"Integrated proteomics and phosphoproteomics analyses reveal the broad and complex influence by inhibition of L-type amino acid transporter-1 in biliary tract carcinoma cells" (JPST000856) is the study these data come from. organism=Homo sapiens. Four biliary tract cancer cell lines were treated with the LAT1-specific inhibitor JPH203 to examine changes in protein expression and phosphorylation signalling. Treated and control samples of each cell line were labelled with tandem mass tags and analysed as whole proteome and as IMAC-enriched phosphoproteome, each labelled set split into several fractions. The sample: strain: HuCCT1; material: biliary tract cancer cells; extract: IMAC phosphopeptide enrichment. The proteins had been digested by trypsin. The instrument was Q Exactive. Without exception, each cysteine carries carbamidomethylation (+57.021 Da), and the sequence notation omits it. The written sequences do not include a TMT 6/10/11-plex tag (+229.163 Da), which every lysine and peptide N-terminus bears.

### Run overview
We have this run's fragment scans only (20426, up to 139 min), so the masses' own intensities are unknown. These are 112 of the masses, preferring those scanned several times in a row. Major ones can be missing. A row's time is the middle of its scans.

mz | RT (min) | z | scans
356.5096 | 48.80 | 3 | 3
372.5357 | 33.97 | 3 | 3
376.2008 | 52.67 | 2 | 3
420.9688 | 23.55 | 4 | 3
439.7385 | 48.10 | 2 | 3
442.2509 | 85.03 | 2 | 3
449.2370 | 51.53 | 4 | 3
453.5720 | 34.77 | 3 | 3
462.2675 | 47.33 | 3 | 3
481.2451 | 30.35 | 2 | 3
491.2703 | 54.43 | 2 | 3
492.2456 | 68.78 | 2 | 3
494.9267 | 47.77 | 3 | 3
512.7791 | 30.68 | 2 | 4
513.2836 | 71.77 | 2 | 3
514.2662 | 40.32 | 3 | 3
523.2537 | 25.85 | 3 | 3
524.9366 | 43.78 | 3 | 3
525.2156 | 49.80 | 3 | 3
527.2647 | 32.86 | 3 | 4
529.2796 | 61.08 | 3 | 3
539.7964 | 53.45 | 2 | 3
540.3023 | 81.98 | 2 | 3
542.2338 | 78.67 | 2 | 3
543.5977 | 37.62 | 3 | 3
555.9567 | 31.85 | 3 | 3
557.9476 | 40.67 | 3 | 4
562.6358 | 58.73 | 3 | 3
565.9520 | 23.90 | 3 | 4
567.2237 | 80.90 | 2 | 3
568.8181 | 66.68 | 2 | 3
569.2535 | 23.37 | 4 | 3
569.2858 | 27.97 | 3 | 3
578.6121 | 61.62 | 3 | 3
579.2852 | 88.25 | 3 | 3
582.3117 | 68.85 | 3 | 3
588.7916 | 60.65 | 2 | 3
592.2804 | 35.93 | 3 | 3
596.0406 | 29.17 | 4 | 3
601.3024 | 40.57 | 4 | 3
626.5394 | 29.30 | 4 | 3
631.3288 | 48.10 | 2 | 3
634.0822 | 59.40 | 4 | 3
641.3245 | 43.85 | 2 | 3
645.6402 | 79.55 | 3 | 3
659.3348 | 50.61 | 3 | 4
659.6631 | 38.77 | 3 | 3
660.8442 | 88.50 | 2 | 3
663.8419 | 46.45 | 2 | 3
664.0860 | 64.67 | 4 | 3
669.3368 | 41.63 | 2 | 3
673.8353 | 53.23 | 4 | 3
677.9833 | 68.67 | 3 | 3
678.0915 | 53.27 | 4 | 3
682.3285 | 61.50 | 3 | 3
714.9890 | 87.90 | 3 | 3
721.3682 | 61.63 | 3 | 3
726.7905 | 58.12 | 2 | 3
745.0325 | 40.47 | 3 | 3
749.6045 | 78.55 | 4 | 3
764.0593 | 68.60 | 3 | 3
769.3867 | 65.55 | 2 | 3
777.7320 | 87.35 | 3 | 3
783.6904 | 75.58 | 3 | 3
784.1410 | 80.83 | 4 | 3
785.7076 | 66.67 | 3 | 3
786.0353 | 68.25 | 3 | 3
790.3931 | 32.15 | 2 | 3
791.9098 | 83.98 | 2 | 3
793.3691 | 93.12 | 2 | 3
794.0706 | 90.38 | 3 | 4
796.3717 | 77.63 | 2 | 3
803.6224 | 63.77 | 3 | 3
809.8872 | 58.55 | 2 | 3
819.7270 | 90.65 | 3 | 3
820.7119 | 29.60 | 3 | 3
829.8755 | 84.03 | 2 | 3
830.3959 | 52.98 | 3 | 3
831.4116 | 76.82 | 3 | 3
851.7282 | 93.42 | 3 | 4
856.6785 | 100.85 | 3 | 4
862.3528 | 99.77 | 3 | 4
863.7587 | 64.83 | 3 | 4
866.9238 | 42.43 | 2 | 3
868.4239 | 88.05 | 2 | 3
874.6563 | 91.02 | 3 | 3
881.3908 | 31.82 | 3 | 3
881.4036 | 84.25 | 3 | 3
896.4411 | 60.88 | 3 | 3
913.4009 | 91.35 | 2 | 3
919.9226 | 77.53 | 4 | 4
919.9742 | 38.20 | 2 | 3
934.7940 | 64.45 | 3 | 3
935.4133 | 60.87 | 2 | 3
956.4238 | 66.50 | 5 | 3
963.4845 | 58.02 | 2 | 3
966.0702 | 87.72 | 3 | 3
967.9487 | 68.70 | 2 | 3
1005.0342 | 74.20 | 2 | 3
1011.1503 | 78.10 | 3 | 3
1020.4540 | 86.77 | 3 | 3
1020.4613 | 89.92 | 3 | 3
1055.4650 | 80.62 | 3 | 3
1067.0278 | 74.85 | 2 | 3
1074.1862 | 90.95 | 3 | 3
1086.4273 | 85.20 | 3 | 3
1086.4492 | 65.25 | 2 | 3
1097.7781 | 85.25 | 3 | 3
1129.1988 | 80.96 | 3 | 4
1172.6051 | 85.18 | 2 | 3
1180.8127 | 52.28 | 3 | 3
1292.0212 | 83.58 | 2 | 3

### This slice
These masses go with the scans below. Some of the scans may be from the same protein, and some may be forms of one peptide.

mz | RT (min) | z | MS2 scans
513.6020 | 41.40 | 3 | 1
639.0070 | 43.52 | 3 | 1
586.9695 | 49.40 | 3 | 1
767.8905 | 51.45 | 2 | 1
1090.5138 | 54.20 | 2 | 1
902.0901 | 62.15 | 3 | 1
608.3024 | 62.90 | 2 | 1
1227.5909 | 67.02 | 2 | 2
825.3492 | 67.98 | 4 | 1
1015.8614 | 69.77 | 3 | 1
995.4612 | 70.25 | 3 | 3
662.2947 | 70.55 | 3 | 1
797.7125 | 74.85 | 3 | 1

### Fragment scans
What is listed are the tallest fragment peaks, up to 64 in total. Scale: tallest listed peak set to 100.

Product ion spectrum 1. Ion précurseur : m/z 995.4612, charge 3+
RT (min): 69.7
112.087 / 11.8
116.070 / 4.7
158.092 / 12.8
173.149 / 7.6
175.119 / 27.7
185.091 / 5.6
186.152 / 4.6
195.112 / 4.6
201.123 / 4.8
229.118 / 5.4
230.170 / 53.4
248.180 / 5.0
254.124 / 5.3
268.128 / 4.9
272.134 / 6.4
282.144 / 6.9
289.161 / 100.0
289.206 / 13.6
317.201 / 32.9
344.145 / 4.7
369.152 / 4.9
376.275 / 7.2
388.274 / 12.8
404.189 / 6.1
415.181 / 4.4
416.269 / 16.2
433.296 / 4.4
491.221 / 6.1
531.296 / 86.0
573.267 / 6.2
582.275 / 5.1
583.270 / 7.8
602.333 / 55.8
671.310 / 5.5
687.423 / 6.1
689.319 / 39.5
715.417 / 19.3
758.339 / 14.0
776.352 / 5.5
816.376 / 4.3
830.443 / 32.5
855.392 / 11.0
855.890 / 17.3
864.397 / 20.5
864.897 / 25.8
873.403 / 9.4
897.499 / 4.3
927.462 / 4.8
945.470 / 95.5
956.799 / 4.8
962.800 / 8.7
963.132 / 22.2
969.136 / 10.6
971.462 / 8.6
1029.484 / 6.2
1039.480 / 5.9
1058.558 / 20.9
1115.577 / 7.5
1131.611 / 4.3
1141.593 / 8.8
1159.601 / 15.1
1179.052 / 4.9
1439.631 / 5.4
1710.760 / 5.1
Fragment matches: y1 175.119, y3 289.161, y4 404.189, y5 491.221, y7 689.319, b1 317.201, b2 416.269, b3 531.296, b4 602.333, b5 715.417, b6 830.443, b7 945.470, b8 1058.558, b9 1159.601, y1-NH3 158.092, y3-NH3 272.134, y7-H2O 671.310, y8-H3PO4 758.339, y12-H3PO4 2+ 573.267, y18-H3PO4 2+ 864.397, y20-H3PO4 2+ 971.462, b7-H2O 927.462, b9-H2O 1141.593, a1 289.206, a2 388.274, a5 687.423, a9 1131.611, prec-H3PO4 3+ 962.800, internal-PS 185.091, internal-PP 195.112, internal-LD-CO 201.123, internal-LD 229.118, internal-PPS 282.144, internal-LDD 344.145, internal-DALD 415.181, internal-PPSTAE 583.270, immonium R-NH3 112.087, intact tag 230.170, y18-H3PO4 2+ iso1 864.897, prec-H3PO4 3+ iso1 963.132
Top candidate: SVDALDDLTPPSTAESGSRS(+79.97)PTSN(+0.98)GGR
Chance of being right: 90%
Protein: Lipolysis-stimulated lipoprotein receptor (LSR, Q86X29)

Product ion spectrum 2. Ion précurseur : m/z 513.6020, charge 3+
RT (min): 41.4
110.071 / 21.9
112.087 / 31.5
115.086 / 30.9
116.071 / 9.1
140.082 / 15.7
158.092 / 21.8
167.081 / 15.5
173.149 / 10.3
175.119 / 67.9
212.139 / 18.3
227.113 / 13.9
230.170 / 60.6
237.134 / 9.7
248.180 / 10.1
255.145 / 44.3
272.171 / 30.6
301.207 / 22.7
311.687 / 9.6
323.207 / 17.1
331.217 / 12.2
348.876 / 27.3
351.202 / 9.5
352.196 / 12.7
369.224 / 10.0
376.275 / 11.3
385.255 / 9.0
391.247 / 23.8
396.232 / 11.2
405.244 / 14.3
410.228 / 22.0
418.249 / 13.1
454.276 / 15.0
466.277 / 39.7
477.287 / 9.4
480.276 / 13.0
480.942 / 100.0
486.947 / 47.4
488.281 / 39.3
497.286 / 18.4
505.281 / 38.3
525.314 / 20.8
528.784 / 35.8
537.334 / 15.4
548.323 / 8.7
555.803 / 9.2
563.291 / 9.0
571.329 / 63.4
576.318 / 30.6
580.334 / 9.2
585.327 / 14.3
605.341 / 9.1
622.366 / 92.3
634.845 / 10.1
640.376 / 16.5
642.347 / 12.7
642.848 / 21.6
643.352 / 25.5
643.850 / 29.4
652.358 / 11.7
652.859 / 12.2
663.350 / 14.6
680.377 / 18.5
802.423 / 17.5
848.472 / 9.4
Fragment matches: y1 175.119, y2 272.171, y3 385.255, b1 331.217, b2 418.249, b3 505.281, b4 576.318, b5 663.350, b6 2+ 410.228, y1-NH3 158.092, y2-NH3 255.145, y4-H3PO4 454.276, y5-H3PO4 525.314, y6-H3PO4 622.366, y6-H3PO4 2+ 311.687, y11-H3PO4 2+ 555.803, b6-NH3 802.423, b9-H3PO4 2+ 528.784, b10-H3PO4 2+ 585.327, a3 477.287, a4 548.323, prec-H3PO4 3+ 480.942, immonium R-NH3 112.087, intact tag 230.170
Top candidate: TSSASRPAS(+79.97)LPR
Chance of being right: 99%
Protein: Cytospin-A (SPECC1L, Q69YQ0)

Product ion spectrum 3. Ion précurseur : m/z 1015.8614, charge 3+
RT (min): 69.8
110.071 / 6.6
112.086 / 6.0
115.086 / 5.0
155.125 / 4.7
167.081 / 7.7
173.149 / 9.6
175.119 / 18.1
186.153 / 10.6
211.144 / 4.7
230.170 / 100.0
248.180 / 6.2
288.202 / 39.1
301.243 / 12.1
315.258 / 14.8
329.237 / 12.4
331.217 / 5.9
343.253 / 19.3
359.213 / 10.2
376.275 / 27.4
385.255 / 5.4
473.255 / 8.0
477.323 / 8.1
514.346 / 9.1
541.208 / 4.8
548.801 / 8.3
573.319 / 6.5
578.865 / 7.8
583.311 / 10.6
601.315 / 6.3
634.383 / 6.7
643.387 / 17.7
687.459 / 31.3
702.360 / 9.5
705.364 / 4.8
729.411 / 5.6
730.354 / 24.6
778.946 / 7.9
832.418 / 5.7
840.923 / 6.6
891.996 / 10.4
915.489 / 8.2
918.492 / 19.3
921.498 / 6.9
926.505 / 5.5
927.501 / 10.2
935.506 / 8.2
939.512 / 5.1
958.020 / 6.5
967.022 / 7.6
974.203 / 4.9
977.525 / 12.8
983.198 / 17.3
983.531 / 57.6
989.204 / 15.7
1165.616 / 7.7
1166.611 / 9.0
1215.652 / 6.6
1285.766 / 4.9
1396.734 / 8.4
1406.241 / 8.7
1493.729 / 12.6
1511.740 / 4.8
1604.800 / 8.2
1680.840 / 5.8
Fragment matches: y1 376.275, y2 477.323, y4 687.459, y7 2+ 514.346, y8 2+ 578.865, y9 1285.766, y9 2+ 643.387, y11 2+ 729.411, y12 2+ 778.946, y14 2+ 891.996, b1 359.213, b2 473.255, b3 601.315, b4 730.354, b7 2+ 548.801, y9-H2O 2+ 634.383, y15-H3PO4 2+ 926.505, b8-H3PO4 1165.616, a1 331.217, a3 573.319, a4 702.360, prec-H3PO4 3+ 983.198, immonium R-NH3 112.086, intact tag 230.170, prec-H3PO4 3+ iso1 983.531, b8-H3PO4 iso1 1166.611
Top candidate: ENQEPLRS(+79.97)PEVGDEEALRPLTK
Chance of being right: 99%
Protein: Nestin (NES, P48681)

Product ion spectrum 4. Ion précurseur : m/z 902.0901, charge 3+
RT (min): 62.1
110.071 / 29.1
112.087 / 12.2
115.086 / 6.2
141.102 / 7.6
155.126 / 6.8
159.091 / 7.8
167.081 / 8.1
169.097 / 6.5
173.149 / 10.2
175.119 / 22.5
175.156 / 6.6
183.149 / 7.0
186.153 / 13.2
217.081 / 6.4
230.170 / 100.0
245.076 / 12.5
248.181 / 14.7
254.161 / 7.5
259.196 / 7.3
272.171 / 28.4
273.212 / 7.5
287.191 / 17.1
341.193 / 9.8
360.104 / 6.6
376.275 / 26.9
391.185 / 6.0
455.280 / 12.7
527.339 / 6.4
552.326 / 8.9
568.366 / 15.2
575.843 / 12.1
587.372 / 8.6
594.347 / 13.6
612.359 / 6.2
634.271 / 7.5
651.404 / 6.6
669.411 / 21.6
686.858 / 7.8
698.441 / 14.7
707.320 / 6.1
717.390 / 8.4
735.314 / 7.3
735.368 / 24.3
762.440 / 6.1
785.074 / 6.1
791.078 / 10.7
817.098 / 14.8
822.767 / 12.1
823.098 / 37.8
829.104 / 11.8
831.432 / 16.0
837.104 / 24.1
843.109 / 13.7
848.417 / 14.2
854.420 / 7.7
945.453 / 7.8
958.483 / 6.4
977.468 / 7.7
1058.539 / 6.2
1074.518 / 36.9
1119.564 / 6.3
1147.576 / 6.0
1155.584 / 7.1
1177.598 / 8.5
Fragment matches: y1 175.119, y2 272.171, b1 287.191, b3 455.280, b4 568.366, b5 669.411, b9 2+ 575.843, y2-H2O 254.161, y3-H3PO4 341.193, y5-H3PO4 594.347, b5-H2O 651.404, a1 259.196, immonium H 110.071, immonium R-NH3 112.087, immonium W 159.091, intact tag 230.170
Top candidate: GPALTPIRDEEWGGHS(+79.97)PRS(+79.97)PR
Chance of being right: 90%
Protein: Lipolysis-stimulated lipoprotein receptor (LSR, Q86X29)

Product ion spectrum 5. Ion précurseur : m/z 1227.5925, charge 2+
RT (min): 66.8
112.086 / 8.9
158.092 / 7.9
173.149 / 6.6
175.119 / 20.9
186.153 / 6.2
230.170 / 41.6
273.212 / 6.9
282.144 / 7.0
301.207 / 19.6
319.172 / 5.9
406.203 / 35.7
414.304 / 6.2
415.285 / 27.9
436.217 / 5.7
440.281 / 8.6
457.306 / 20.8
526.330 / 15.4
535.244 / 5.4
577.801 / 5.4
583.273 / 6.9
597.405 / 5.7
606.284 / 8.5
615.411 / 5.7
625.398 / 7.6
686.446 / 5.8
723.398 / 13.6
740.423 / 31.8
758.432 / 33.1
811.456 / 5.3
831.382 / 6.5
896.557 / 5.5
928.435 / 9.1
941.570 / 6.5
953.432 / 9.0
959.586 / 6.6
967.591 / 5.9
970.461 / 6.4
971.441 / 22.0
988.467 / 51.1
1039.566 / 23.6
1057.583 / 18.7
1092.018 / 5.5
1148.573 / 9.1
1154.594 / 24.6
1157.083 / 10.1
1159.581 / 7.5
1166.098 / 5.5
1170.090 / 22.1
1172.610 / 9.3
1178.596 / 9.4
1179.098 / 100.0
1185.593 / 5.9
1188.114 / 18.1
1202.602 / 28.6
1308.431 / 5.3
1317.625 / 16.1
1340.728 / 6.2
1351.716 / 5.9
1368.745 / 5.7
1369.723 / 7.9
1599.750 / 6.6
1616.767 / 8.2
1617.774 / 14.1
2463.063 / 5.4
Fragment matches: y1 175.119, y3 319.172, y4 406.203, y5 535.244, y6 606.284, y10 988.467, y12 1202.602, y13 1317.625, y16 1616.767, b1 301.207, b2 457.306, y1-NH3 158.092, y10-H2O 970.461, y10-NH3 971.441, y16-NH3 1599.750, b2-NH3 440.281, b3-H3PO4 526.330, b4-H3PO4 625.398, b5-H3PO4 740.423, b6-H3PO4 811.456, b8-H3PO4 1039.566, b9-H3PO4 1154.594, a1 273.212, prec-H3PO4 2+ 1178.596, internal-PPS 282.144, internal-PPSTAE 583.273, immonium R-NH3 112.086, intact tag 230.170, y16 iso1 1617.774
Top candidate: ARS(+79.97)VDALDDLTPPSTAESGSR
Chance of being right: 99%
Protein: Lipolysis-stimulated lipoprotein receptor (LSR, Q86X29)

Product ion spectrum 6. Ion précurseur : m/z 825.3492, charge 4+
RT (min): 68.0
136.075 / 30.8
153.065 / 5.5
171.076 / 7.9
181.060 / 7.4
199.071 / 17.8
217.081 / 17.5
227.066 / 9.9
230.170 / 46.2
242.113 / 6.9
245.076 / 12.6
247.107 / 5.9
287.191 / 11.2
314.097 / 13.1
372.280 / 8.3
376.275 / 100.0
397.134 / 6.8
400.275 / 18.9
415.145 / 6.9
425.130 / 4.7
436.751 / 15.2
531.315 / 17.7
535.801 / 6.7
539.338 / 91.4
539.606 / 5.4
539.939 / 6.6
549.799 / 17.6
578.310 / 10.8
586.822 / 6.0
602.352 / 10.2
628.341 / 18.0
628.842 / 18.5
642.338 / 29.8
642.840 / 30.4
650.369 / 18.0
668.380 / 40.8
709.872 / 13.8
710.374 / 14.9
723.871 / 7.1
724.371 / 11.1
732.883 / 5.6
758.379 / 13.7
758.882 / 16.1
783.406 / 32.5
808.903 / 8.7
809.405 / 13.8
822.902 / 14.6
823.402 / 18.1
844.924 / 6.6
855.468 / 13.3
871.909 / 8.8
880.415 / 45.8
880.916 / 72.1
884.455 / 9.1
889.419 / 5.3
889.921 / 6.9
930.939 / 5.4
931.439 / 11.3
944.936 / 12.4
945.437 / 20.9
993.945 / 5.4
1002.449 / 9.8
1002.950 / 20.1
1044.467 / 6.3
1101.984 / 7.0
Fragment matches: y1 376.275, y2 539.338, y3 668.380, y4 783.406, y5 884.455, b1 287.191, b2 400.275, b3 531.315, b4 602.352, b7 2+ 436.751, y3-H2O 650.369, b7-NH3 855.468, a2 372.280, immonium Y 136.075, intact tag 230.170
Top candidate: GLMAGGRP(+15.99)EGQY(+79.97)S(+79.97)EDEDTDTDEYK isolated at M+1
Chance of being right: 90%
Protein: Chaperone Ric-8A (RIC8A, Q9NPQ8)

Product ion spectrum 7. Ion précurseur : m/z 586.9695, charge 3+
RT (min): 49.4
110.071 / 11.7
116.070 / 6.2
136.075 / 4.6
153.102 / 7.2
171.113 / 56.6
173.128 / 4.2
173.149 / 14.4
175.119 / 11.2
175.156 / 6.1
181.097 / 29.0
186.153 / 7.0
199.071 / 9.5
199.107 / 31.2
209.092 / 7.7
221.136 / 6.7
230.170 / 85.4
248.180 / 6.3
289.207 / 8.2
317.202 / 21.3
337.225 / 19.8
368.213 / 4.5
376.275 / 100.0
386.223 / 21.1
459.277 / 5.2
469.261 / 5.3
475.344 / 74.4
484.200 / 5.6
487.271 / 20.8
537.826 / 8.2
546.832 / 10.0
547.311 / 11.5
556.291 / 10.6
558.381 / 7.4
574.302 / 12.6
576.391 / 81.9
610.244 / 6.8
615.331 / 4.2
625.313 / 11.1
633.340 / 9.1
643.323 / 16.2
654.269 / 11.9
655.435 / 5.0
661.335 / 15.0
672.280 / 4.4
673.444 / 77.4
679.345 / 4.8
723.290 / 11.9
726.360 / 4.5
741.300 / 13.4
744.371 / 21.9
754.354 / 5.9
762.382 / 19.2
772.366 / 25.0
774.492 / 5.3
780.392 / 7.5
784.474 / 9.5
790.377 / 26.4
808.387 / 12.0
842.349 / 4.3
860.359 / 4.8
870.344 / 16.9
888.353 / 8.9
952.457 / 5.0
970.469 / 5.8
Fragment matches: y1 376.275, y2 475.344, y3 576.391, y4 673.444, y4 2+ 337.225, y5 774.492, b1 317.202, b2 484.200, b4 672.280, b6 888.353, y3-H2O 558.381, y4-H2O 655.435, b2-H3PO4 386.223, b3-H3PO4 487.271, b4-H3PO4 574.302, b4-H2O 654.269, b5-H3PO4 661.335, b5-H2O 741.300, b6-H3PO4 790.377, b6-H2O 870.344, a1 289.207, a6 860.359, internal-PT-CO 171.113, internal-PT-H2O 181.097, internal-PT 199.107, intact tag 230.170
Top candidate: SS(+79.97)TSSEPTPTVK
Chance of being right: 95%
Protein: Cytospin-A (SPECC1L, Q69YQ0)

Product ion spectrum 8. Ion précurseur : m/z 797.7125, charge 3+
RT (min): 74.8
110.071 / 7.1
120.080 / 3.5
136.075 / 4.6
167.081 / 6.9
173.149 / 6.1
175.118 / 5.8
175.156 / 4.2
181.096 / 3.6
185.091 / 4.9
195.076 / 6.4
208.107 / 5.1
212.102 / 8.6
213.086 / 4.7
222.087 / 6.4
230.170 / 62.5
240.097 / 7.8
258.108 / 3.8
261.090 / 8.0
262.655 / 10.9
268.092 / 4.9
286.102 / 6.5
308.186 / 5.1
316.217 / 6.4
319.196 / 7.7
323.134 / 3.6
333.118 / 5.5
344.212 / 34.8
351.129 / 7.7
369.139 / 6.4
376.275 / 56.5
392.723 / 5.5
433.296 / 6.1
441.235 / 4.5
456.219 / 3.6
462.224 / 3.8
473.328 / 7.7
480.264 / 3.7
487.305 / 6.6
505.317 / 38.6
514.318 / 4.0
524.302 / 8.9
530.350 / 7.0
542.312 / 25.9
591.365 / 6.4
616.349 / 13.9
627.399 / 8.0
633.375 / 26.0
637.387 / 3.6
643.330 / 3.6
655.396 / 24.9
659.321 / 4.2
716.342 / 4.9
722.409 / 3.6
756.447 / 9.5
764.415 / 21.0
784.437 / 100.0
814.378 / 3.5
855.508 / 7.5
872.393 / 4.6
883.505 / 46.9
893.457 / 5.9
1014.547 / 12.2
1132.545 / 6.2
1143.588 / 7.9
Fragment matches: y1 376.275, y2 505.317, y3 633.375, y4 764.415, y5 893.457, b1 344.212, b3 542.312, b4 655.396, b5 784.437, b6 883.505, b7 1014.547, b8 1143.588, y2-H2O 487.305, y3-NH3 616.349, y3-H2O 2+ 308.186, b3-H2O 524.302, b4-H2O 637.387, a1 316.217, a3 514.318, a4 627.399, a5 756.447, a6 855.508, internal-QE-H2O 240.097, internal-QE 258.108, internal-ME 261.090, internal-PTLE 441.235, intact tag 230.170
Top candidate: NPTLEVMETS(+79.97)SEMQEK
Chance of being right: 35%
Not ruled out: NPTLEVMETSS(+79.97)EMQEK - 35%; NPTLEVMET(+79.97)SSEMQEK - 25%
Protein: Podocalyxin (PODXL, O00592)

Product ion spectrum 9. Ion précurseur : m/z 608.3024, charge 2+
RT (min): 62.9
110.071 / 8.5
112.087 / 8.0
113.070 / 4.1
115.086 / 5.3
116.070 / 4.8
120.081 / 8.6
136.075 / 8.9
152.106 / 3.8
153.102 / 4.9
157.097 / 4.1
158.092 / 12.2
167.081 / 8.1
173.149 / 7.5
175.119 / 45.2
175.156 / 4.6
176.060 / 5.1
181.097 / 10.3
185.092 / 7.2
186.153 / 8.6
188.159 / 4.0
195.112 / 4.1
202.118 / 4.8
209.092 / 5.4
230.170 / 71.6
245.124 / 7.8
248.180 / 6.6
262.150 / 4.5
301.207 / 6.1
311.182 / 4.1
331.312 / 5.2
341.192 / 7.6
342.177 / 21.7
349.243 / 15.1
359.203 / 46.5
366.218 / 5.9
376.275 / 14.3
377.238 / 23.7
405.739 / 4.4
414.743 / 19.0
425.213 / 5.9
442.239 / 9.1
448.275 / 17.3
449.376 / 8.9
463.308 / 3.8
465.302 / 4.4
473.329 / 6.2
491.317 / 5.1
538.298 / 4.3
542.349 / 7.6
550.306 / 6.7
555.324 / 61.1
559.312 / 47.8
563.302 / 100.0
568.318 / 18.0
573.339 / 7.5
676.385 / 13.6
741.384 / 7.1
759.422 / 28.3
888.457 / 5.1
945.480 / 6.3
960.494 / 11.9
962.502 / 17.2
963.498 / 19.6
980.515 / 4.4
Fragment matches: y1 175.119, y2 262.150, y3 359.203, b3 563.302, b4 676.385, y1-NH3 158.092, y2-NH3 245.124, y3-H2O 341.192, y3-NH3 342.177, y4-H3PO4 442.239, y5-H3PO4 555.324, b5-H3PO4 759.422, prec-H3PO4 2+ 559.312, internal-PS-CO 157.097, internal-PS-H2O 167.081, internal-PS 185.092, immonium R-NH3 112.087, intact tag 230.170
Top candidate: M(+15.99)SVLT(+79.97)PSR
Chance of being right: 45%
Not ruled out: M(+15.99)SVLT(+79.97)SPR - 25%; M(+15.99)SVLTS(+79.97)PR - 5%

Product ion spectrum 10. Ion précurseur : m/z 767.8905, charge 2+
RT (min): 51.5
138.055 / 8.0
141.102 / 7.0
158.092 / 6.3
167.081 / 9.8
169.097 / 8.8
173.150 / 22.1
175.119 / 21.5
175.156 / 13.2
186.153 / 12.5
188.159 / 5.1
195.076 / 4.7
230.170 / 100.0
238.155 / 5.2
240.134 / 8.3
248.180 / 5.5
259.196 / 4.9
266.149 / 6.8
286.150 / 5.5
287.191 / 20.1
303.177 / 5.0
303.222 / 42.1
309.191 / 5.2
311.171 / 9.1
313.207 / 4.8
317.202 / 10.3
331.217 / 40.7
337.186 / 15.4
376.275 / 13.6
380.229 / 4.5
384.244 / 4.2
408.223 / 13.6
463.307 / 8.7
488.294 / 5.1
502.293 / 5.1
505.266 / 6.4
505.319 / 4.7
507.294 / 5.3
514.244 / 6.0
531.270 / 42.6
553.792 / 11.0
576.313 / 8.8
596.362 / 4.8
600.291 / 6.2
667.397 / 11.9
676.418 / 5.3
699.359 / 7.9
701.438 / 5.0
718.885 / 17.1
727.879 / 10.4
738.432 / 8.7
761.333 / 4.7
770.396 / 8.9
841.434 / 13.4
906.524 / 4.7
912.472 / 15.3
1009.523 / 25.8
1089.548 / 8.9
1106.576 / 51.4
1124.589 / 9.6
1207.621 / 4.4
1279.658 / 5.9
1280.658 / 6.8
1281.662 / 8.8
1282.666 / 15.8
Fragment matches: y1 175.119, y2 303.177, y4 531.270, b1 331.217, b4 596.362, b5 667.397, b6 738.432, y1-NH3 158.092, y2-NH3 286.150, y4-NH3 514.244, y5-H3PO4 600.291, y6-H3PO4 699.359, y7-H3PO4 770.396, y8-H3PO4 841.434, y9-H3PO4 912.472, y10-H3PO4 1009.523, y10-H3PO4 2+ 505.266, y11-H3PO4 1106.576, y11-H3PO4 2+ 553.792, b8-H3PO4 906.524, a1 303.222, internal-PA-CO 141.102, internal-PA 169.097, internal-PAA 240.134, internal-PPA 266.149, internal-PAAA 311.171, internal-PPAA 337.186, internal-PPAAA 408.223, internal-PPAAAV 507.294, intact tag 230.170
Top candidate: TPPAAAVS(+79.97)PMQR
Chance of being right: 90%
Protein: Cytospin-A (SPECC1L, Q69YQ0)

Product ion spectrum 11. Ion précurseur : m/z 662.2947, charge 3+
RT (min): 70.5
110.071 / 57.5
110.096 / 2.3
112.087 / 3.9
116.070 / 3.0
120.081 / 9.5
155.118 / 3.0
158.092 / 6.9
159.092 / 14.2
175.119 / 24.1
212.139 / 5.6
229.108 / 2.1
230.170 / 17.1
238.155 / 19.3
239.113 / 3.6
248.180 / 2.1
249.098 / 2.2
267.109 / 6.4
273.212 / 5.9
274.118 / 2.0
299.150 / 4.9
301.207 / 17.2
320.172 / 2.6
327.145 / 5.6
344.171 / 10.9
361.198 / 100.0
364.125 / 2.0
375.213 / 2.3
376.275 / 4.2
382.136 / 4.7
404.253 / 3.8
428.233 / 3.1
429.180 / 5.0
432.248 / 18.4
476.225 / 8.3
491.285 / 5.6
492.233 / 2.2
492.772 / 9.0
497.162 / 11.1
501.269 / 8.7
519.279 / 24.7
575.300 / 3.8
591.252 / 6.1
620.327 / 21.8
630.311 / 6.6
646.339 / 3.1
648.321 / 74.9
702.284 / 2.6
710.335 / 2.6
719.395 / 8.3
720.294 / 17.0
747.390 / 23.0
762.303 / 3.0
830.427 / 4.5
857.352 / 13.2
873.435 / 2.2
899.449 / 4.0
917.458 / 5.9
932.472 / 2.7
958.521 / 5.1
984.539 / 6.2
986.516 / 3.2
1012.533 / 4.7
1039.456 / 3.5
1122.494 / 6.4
Fragment matches: y1 175.119, y2 361.198, y3 476.225, y4 591.252, y5 720.294, y6 857.352, y6 2+ 429.180, b1 301.207, b2 432.248, b3 519.279, b4 648.321, b5 747.390, y1-NH3 158.092, y2-NH3 344.171, y5-H2O 702.284, y8-H3PO4 1039.456, b3-H2O 501.269, b4-H2O 630.311, b6-H2O 830.427, b7-H3PO4 917.458, a1 273.212, a2 404.253, a3 491.285, a4 620.327, a5 719.395, internal-HE-CO 239.113, internal-HE-H2O 249.098, internal-HE 267.109, internal-TS(+79.97)L-H2O 364.125, internal-TS(+79.97)L 382.136, internal-EVTS(+79.97) 497.162, immonium H 110.071, immonium R-NH3 112.087, immonium W 159.092, intact tag 230.170
Top candidate: AMSEVTS(+79.97)LHEDDWR
Chance of being right: 70%
Not ruled out: AMSEVT(+79.97)SLHEDDWR - 25%
Protein: Lipolysis-stimulated lipoprotein receptor (LSR, Q86X29)

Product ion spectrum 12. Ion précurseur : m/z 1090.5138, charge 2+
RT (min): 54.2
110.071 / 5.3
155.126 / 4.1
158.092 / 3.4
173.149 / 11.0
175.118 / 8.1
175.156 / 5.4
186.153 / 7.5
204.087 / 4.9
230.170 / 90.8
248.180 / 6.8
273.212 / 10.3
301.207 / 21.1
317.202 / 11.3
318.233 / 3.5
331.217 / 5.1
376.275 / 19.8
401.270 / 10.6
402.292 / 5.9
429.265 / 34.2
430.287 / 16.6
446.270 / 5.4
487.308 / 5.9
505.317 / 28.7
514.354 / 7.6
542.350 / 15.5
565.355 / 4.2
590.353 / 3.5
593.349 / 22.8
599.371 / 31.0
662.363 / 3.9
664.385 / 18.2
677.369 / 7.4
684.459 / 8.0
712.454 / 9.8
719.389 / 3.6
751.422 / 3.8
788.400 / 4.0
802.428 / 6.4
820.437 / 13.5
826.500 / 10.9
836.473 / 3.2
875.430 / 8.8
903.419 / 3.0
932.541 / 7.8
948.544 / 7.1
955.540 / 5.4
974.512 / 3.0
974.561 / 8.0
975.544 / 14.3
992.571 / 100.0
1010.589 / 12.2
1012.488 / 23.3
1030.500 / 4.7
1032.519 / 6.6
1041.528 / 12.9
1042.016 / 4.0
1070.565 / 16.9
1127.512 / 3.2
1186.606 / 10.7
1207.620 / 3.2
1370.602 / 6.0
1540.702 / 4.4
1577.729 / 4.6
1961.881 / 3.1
Fragment matches: y1 376.275, y2 505.317, y4 677.369, b1 301.207, b2 429.265, b3 542.350, b4 599.371, b5 712.454, b6 826.500, b7 955.540, b8 1070.565, b9 1207.620, y2-H2O 487.308, y5-H2O 788.400, y6-H3PO4 875.430, y7-H3PO4 1012.488, y8-H3PO4 1127.512, y10-H3PO4 1370.602, y12-H3PO4 1540.702, b13-H3PO4 1577.729, a1 273.212, a2 401.270, a3 514.354, a5 684.459, prec-H3PO4 2+ 1041.528, immonium H 110.071, intact tag 230.170
Top candidate: AQLGINEDHS(+79.97)EGDEK
Chance of being right: 99%
Protein: Cytospin-A (SPECC1L, Q69YQ0)

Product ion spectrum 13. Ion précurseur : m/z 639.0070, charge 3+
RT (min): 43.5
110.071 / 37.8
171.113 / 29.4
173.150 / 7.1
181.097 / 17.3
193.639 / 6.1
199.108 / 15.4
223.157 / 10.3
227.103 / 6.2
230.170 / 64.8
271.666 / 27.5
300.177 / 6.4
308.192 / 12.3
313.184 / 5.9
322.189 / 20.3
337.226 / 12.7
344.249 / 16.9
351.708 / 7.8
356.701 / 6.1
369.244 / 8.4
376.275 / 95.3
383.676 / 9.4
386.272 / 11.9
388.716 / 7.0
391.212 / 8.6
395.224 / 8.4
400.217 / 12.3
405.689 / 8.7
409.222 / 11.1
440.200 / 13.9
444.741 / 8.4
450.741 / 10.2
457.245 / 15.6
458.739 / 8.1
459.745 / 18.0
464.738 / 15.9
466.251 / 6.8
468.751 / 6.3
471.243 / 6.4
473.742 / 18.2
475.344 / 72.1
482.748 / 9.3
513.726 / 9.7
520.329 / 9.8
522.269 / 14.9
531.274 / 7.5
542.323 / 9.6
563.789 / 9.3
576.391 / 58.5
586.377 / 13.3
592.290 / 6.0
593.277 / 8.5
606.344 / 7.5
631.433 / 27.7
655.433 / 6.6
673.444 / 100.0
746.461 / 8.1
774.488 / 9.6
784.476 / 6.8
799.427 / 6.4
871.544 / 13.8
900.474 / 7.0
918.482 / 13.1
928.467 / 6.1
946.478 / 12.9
Against scan 7, the neutral mass is about 156.11 Da heavier. Recurring here: scan 7's y1, y2, y3, y4, y4 2+ and y5.
Fragment matches: y1 376.275, y2 475.344, y3 576.391, y4 673.444, y4 2+ 337.226, y5 774.488, y6 871.544, b1 386.272, b1 2+ 193.639, y4-H2O 655.433, b3-H3PO4 542.323, b3-H3PO4 2+ 271.666, b4-H3PO4 2+ 322.189, b5-H2O 2+ 405.689, b6-H3PO4 2+ 409.222, b7-H3PO4 946.478, b7-H3PO4 2+ 473.742, b7-H2O 2+ 513.726, b8-H3PO4 2+ 522.269, prec-H3PO4 3+ 606.344, internal-PT-CO 171.113, internal-PT-H2O 181.097, internal-PT 199.108, internal-EP 227.103, intact tag 230.170
Top candidate: RSS(+79.97)TSSEPTPTVK
Chance of being right: 65%
Not ruled out: RS(+79.97)STSSEPTPTVK - 20%
Protein: Cytospin-A (SPECC1L, Q69YQ0)

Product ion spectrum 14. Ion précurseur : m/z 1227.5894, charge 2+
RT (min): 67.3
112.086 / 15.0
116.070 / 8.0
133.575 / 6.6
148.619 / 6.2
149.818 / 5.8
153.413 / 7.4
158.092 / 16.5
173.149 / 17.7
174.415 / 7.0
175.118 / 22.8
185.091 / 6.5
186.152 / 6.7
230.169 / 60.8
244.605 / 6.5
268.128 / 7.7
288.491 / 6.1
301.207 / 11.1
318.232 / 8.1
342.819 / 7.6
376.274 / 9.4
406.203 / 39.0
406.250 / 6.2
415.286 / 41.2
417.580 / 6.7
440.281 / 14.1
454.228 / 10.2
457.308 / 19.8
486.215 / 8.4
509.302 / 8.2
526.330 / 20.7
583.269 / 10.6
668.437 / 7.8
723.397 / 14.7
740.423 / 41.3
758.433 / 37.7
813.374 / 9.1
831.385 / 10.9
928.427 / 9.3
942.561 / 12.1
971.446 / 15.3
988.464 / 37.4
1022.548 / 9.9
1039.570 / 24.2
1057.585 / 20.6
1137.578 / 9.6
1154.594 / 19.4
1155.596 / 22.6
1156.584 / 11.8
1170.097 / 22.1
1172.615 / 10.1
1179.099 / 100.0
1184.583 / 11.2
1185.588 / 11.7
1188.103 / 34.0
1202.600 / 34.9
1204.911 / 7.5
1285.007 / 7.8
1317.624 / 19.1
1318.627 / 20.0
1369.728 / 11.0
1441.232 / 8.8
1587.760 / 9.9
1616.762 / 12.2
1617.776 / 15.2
The same precursor as scan 5. The peaks in common include scan 5's b1, b2, y1, y4, y10, y12, y13 and y16.
Fragment matches: y1 175.118, y4 406.203, y10 988.464, y12 1202.600, y13 1317.624, y16 1616.762, b1 301.207, b2 457.308, y1-NH3 158.092, y10-NH3 971.446, y12-H2O 1184.583, b2-NH3 440.281, b3-H3PO4 526.330, b5-H3PO4 740.423, b8-H3PO4 1039.570, b9-H3PO4 1154.594, internal-PPSTA 454.228, internal-PSTAE 486.215, internal-PPSTAE 583.269, immonium R-NH3 112.086, intact tag 230.169, b9-H3PO4 iso1 1155.596, y12-H2O iso1 1185.588, y13 iso1 1318.627, y16 iso1 1617.776
Top candidate: ARS(+79.97)VDALDDLTPPSTAESGSR
Chance of being right: 90%
Protein: Lipolysis-stimulated lipoprotein receptor (LSR, Q86X29)

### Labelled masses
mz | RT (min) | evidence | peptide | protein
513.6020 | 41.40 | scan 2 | TSSASRPAS(+79.97)LPR | SPECC1L
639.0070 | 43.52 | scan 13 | RSS(+79.97)TSSEPTPTVK (site uncertain) | SPECC1L
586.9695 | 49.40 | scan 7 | SS(+79.97)TSSEPTPTVK | SPECC1L
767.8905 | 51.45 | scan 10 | TPPAAAVS(+79.97)PMQR | SPECC1L
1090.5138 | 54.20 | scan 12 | AQLGINEDHS(+79.97)EGDEK | SPECC1L
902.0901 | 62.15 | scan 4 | GPALTPIRDEEWGGHS(+79.97)PRS(+79.97)PR | LSR
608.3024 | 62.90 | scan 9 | M(+15.99)SVLT(+79.97)PSR (only a guess) | -
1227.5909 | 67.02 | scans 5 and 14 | ARS(+79.97)VDALDDLTPPSTAESGSR | LSR
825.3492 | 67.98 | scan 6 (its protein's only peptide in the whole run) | GLMAGGRP(+15.99)EGQY(+79.97)S(+79.97)EDEDTDTDEYK isolated at M+1 | RIC8A (rests on one peptide)
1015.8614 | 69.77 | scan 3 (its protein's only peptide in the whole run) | ENQEPLRS(+79.97)PEVGDEEALRPLTK | NES (rests on one peptide)
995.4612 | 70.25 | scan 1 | SVDALDDLTPPSTAESGSRS(+79.97)PTSN(+0.98)GGR | LSR
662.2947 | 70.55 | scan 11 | AMSEVTS(+79.97)LHEDDWR (site uncertain) | LSR
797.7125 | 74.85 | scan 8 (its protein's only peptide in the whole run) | NPTLEVMETS(+79.97)SEMQEK (site uncertain) | PODXL (rests on one peptide)

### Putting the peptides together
- Scans 1, 4, 5, 11 and 14: 4 peptides of Lipolysis-stimulated lipoprotein receptor (LSR, Q86X29). These scans cover residues 430-443, 449-469 and 491-519 of its 649 residues.
- Scans 2, 7, 10, 12 and 13: 5 peptides of Cytospin-A (SPECC1L, Q69YQ0). These scans cover residues 211-225, 830-842, 874-885 and 920-931 of its 1117 residues.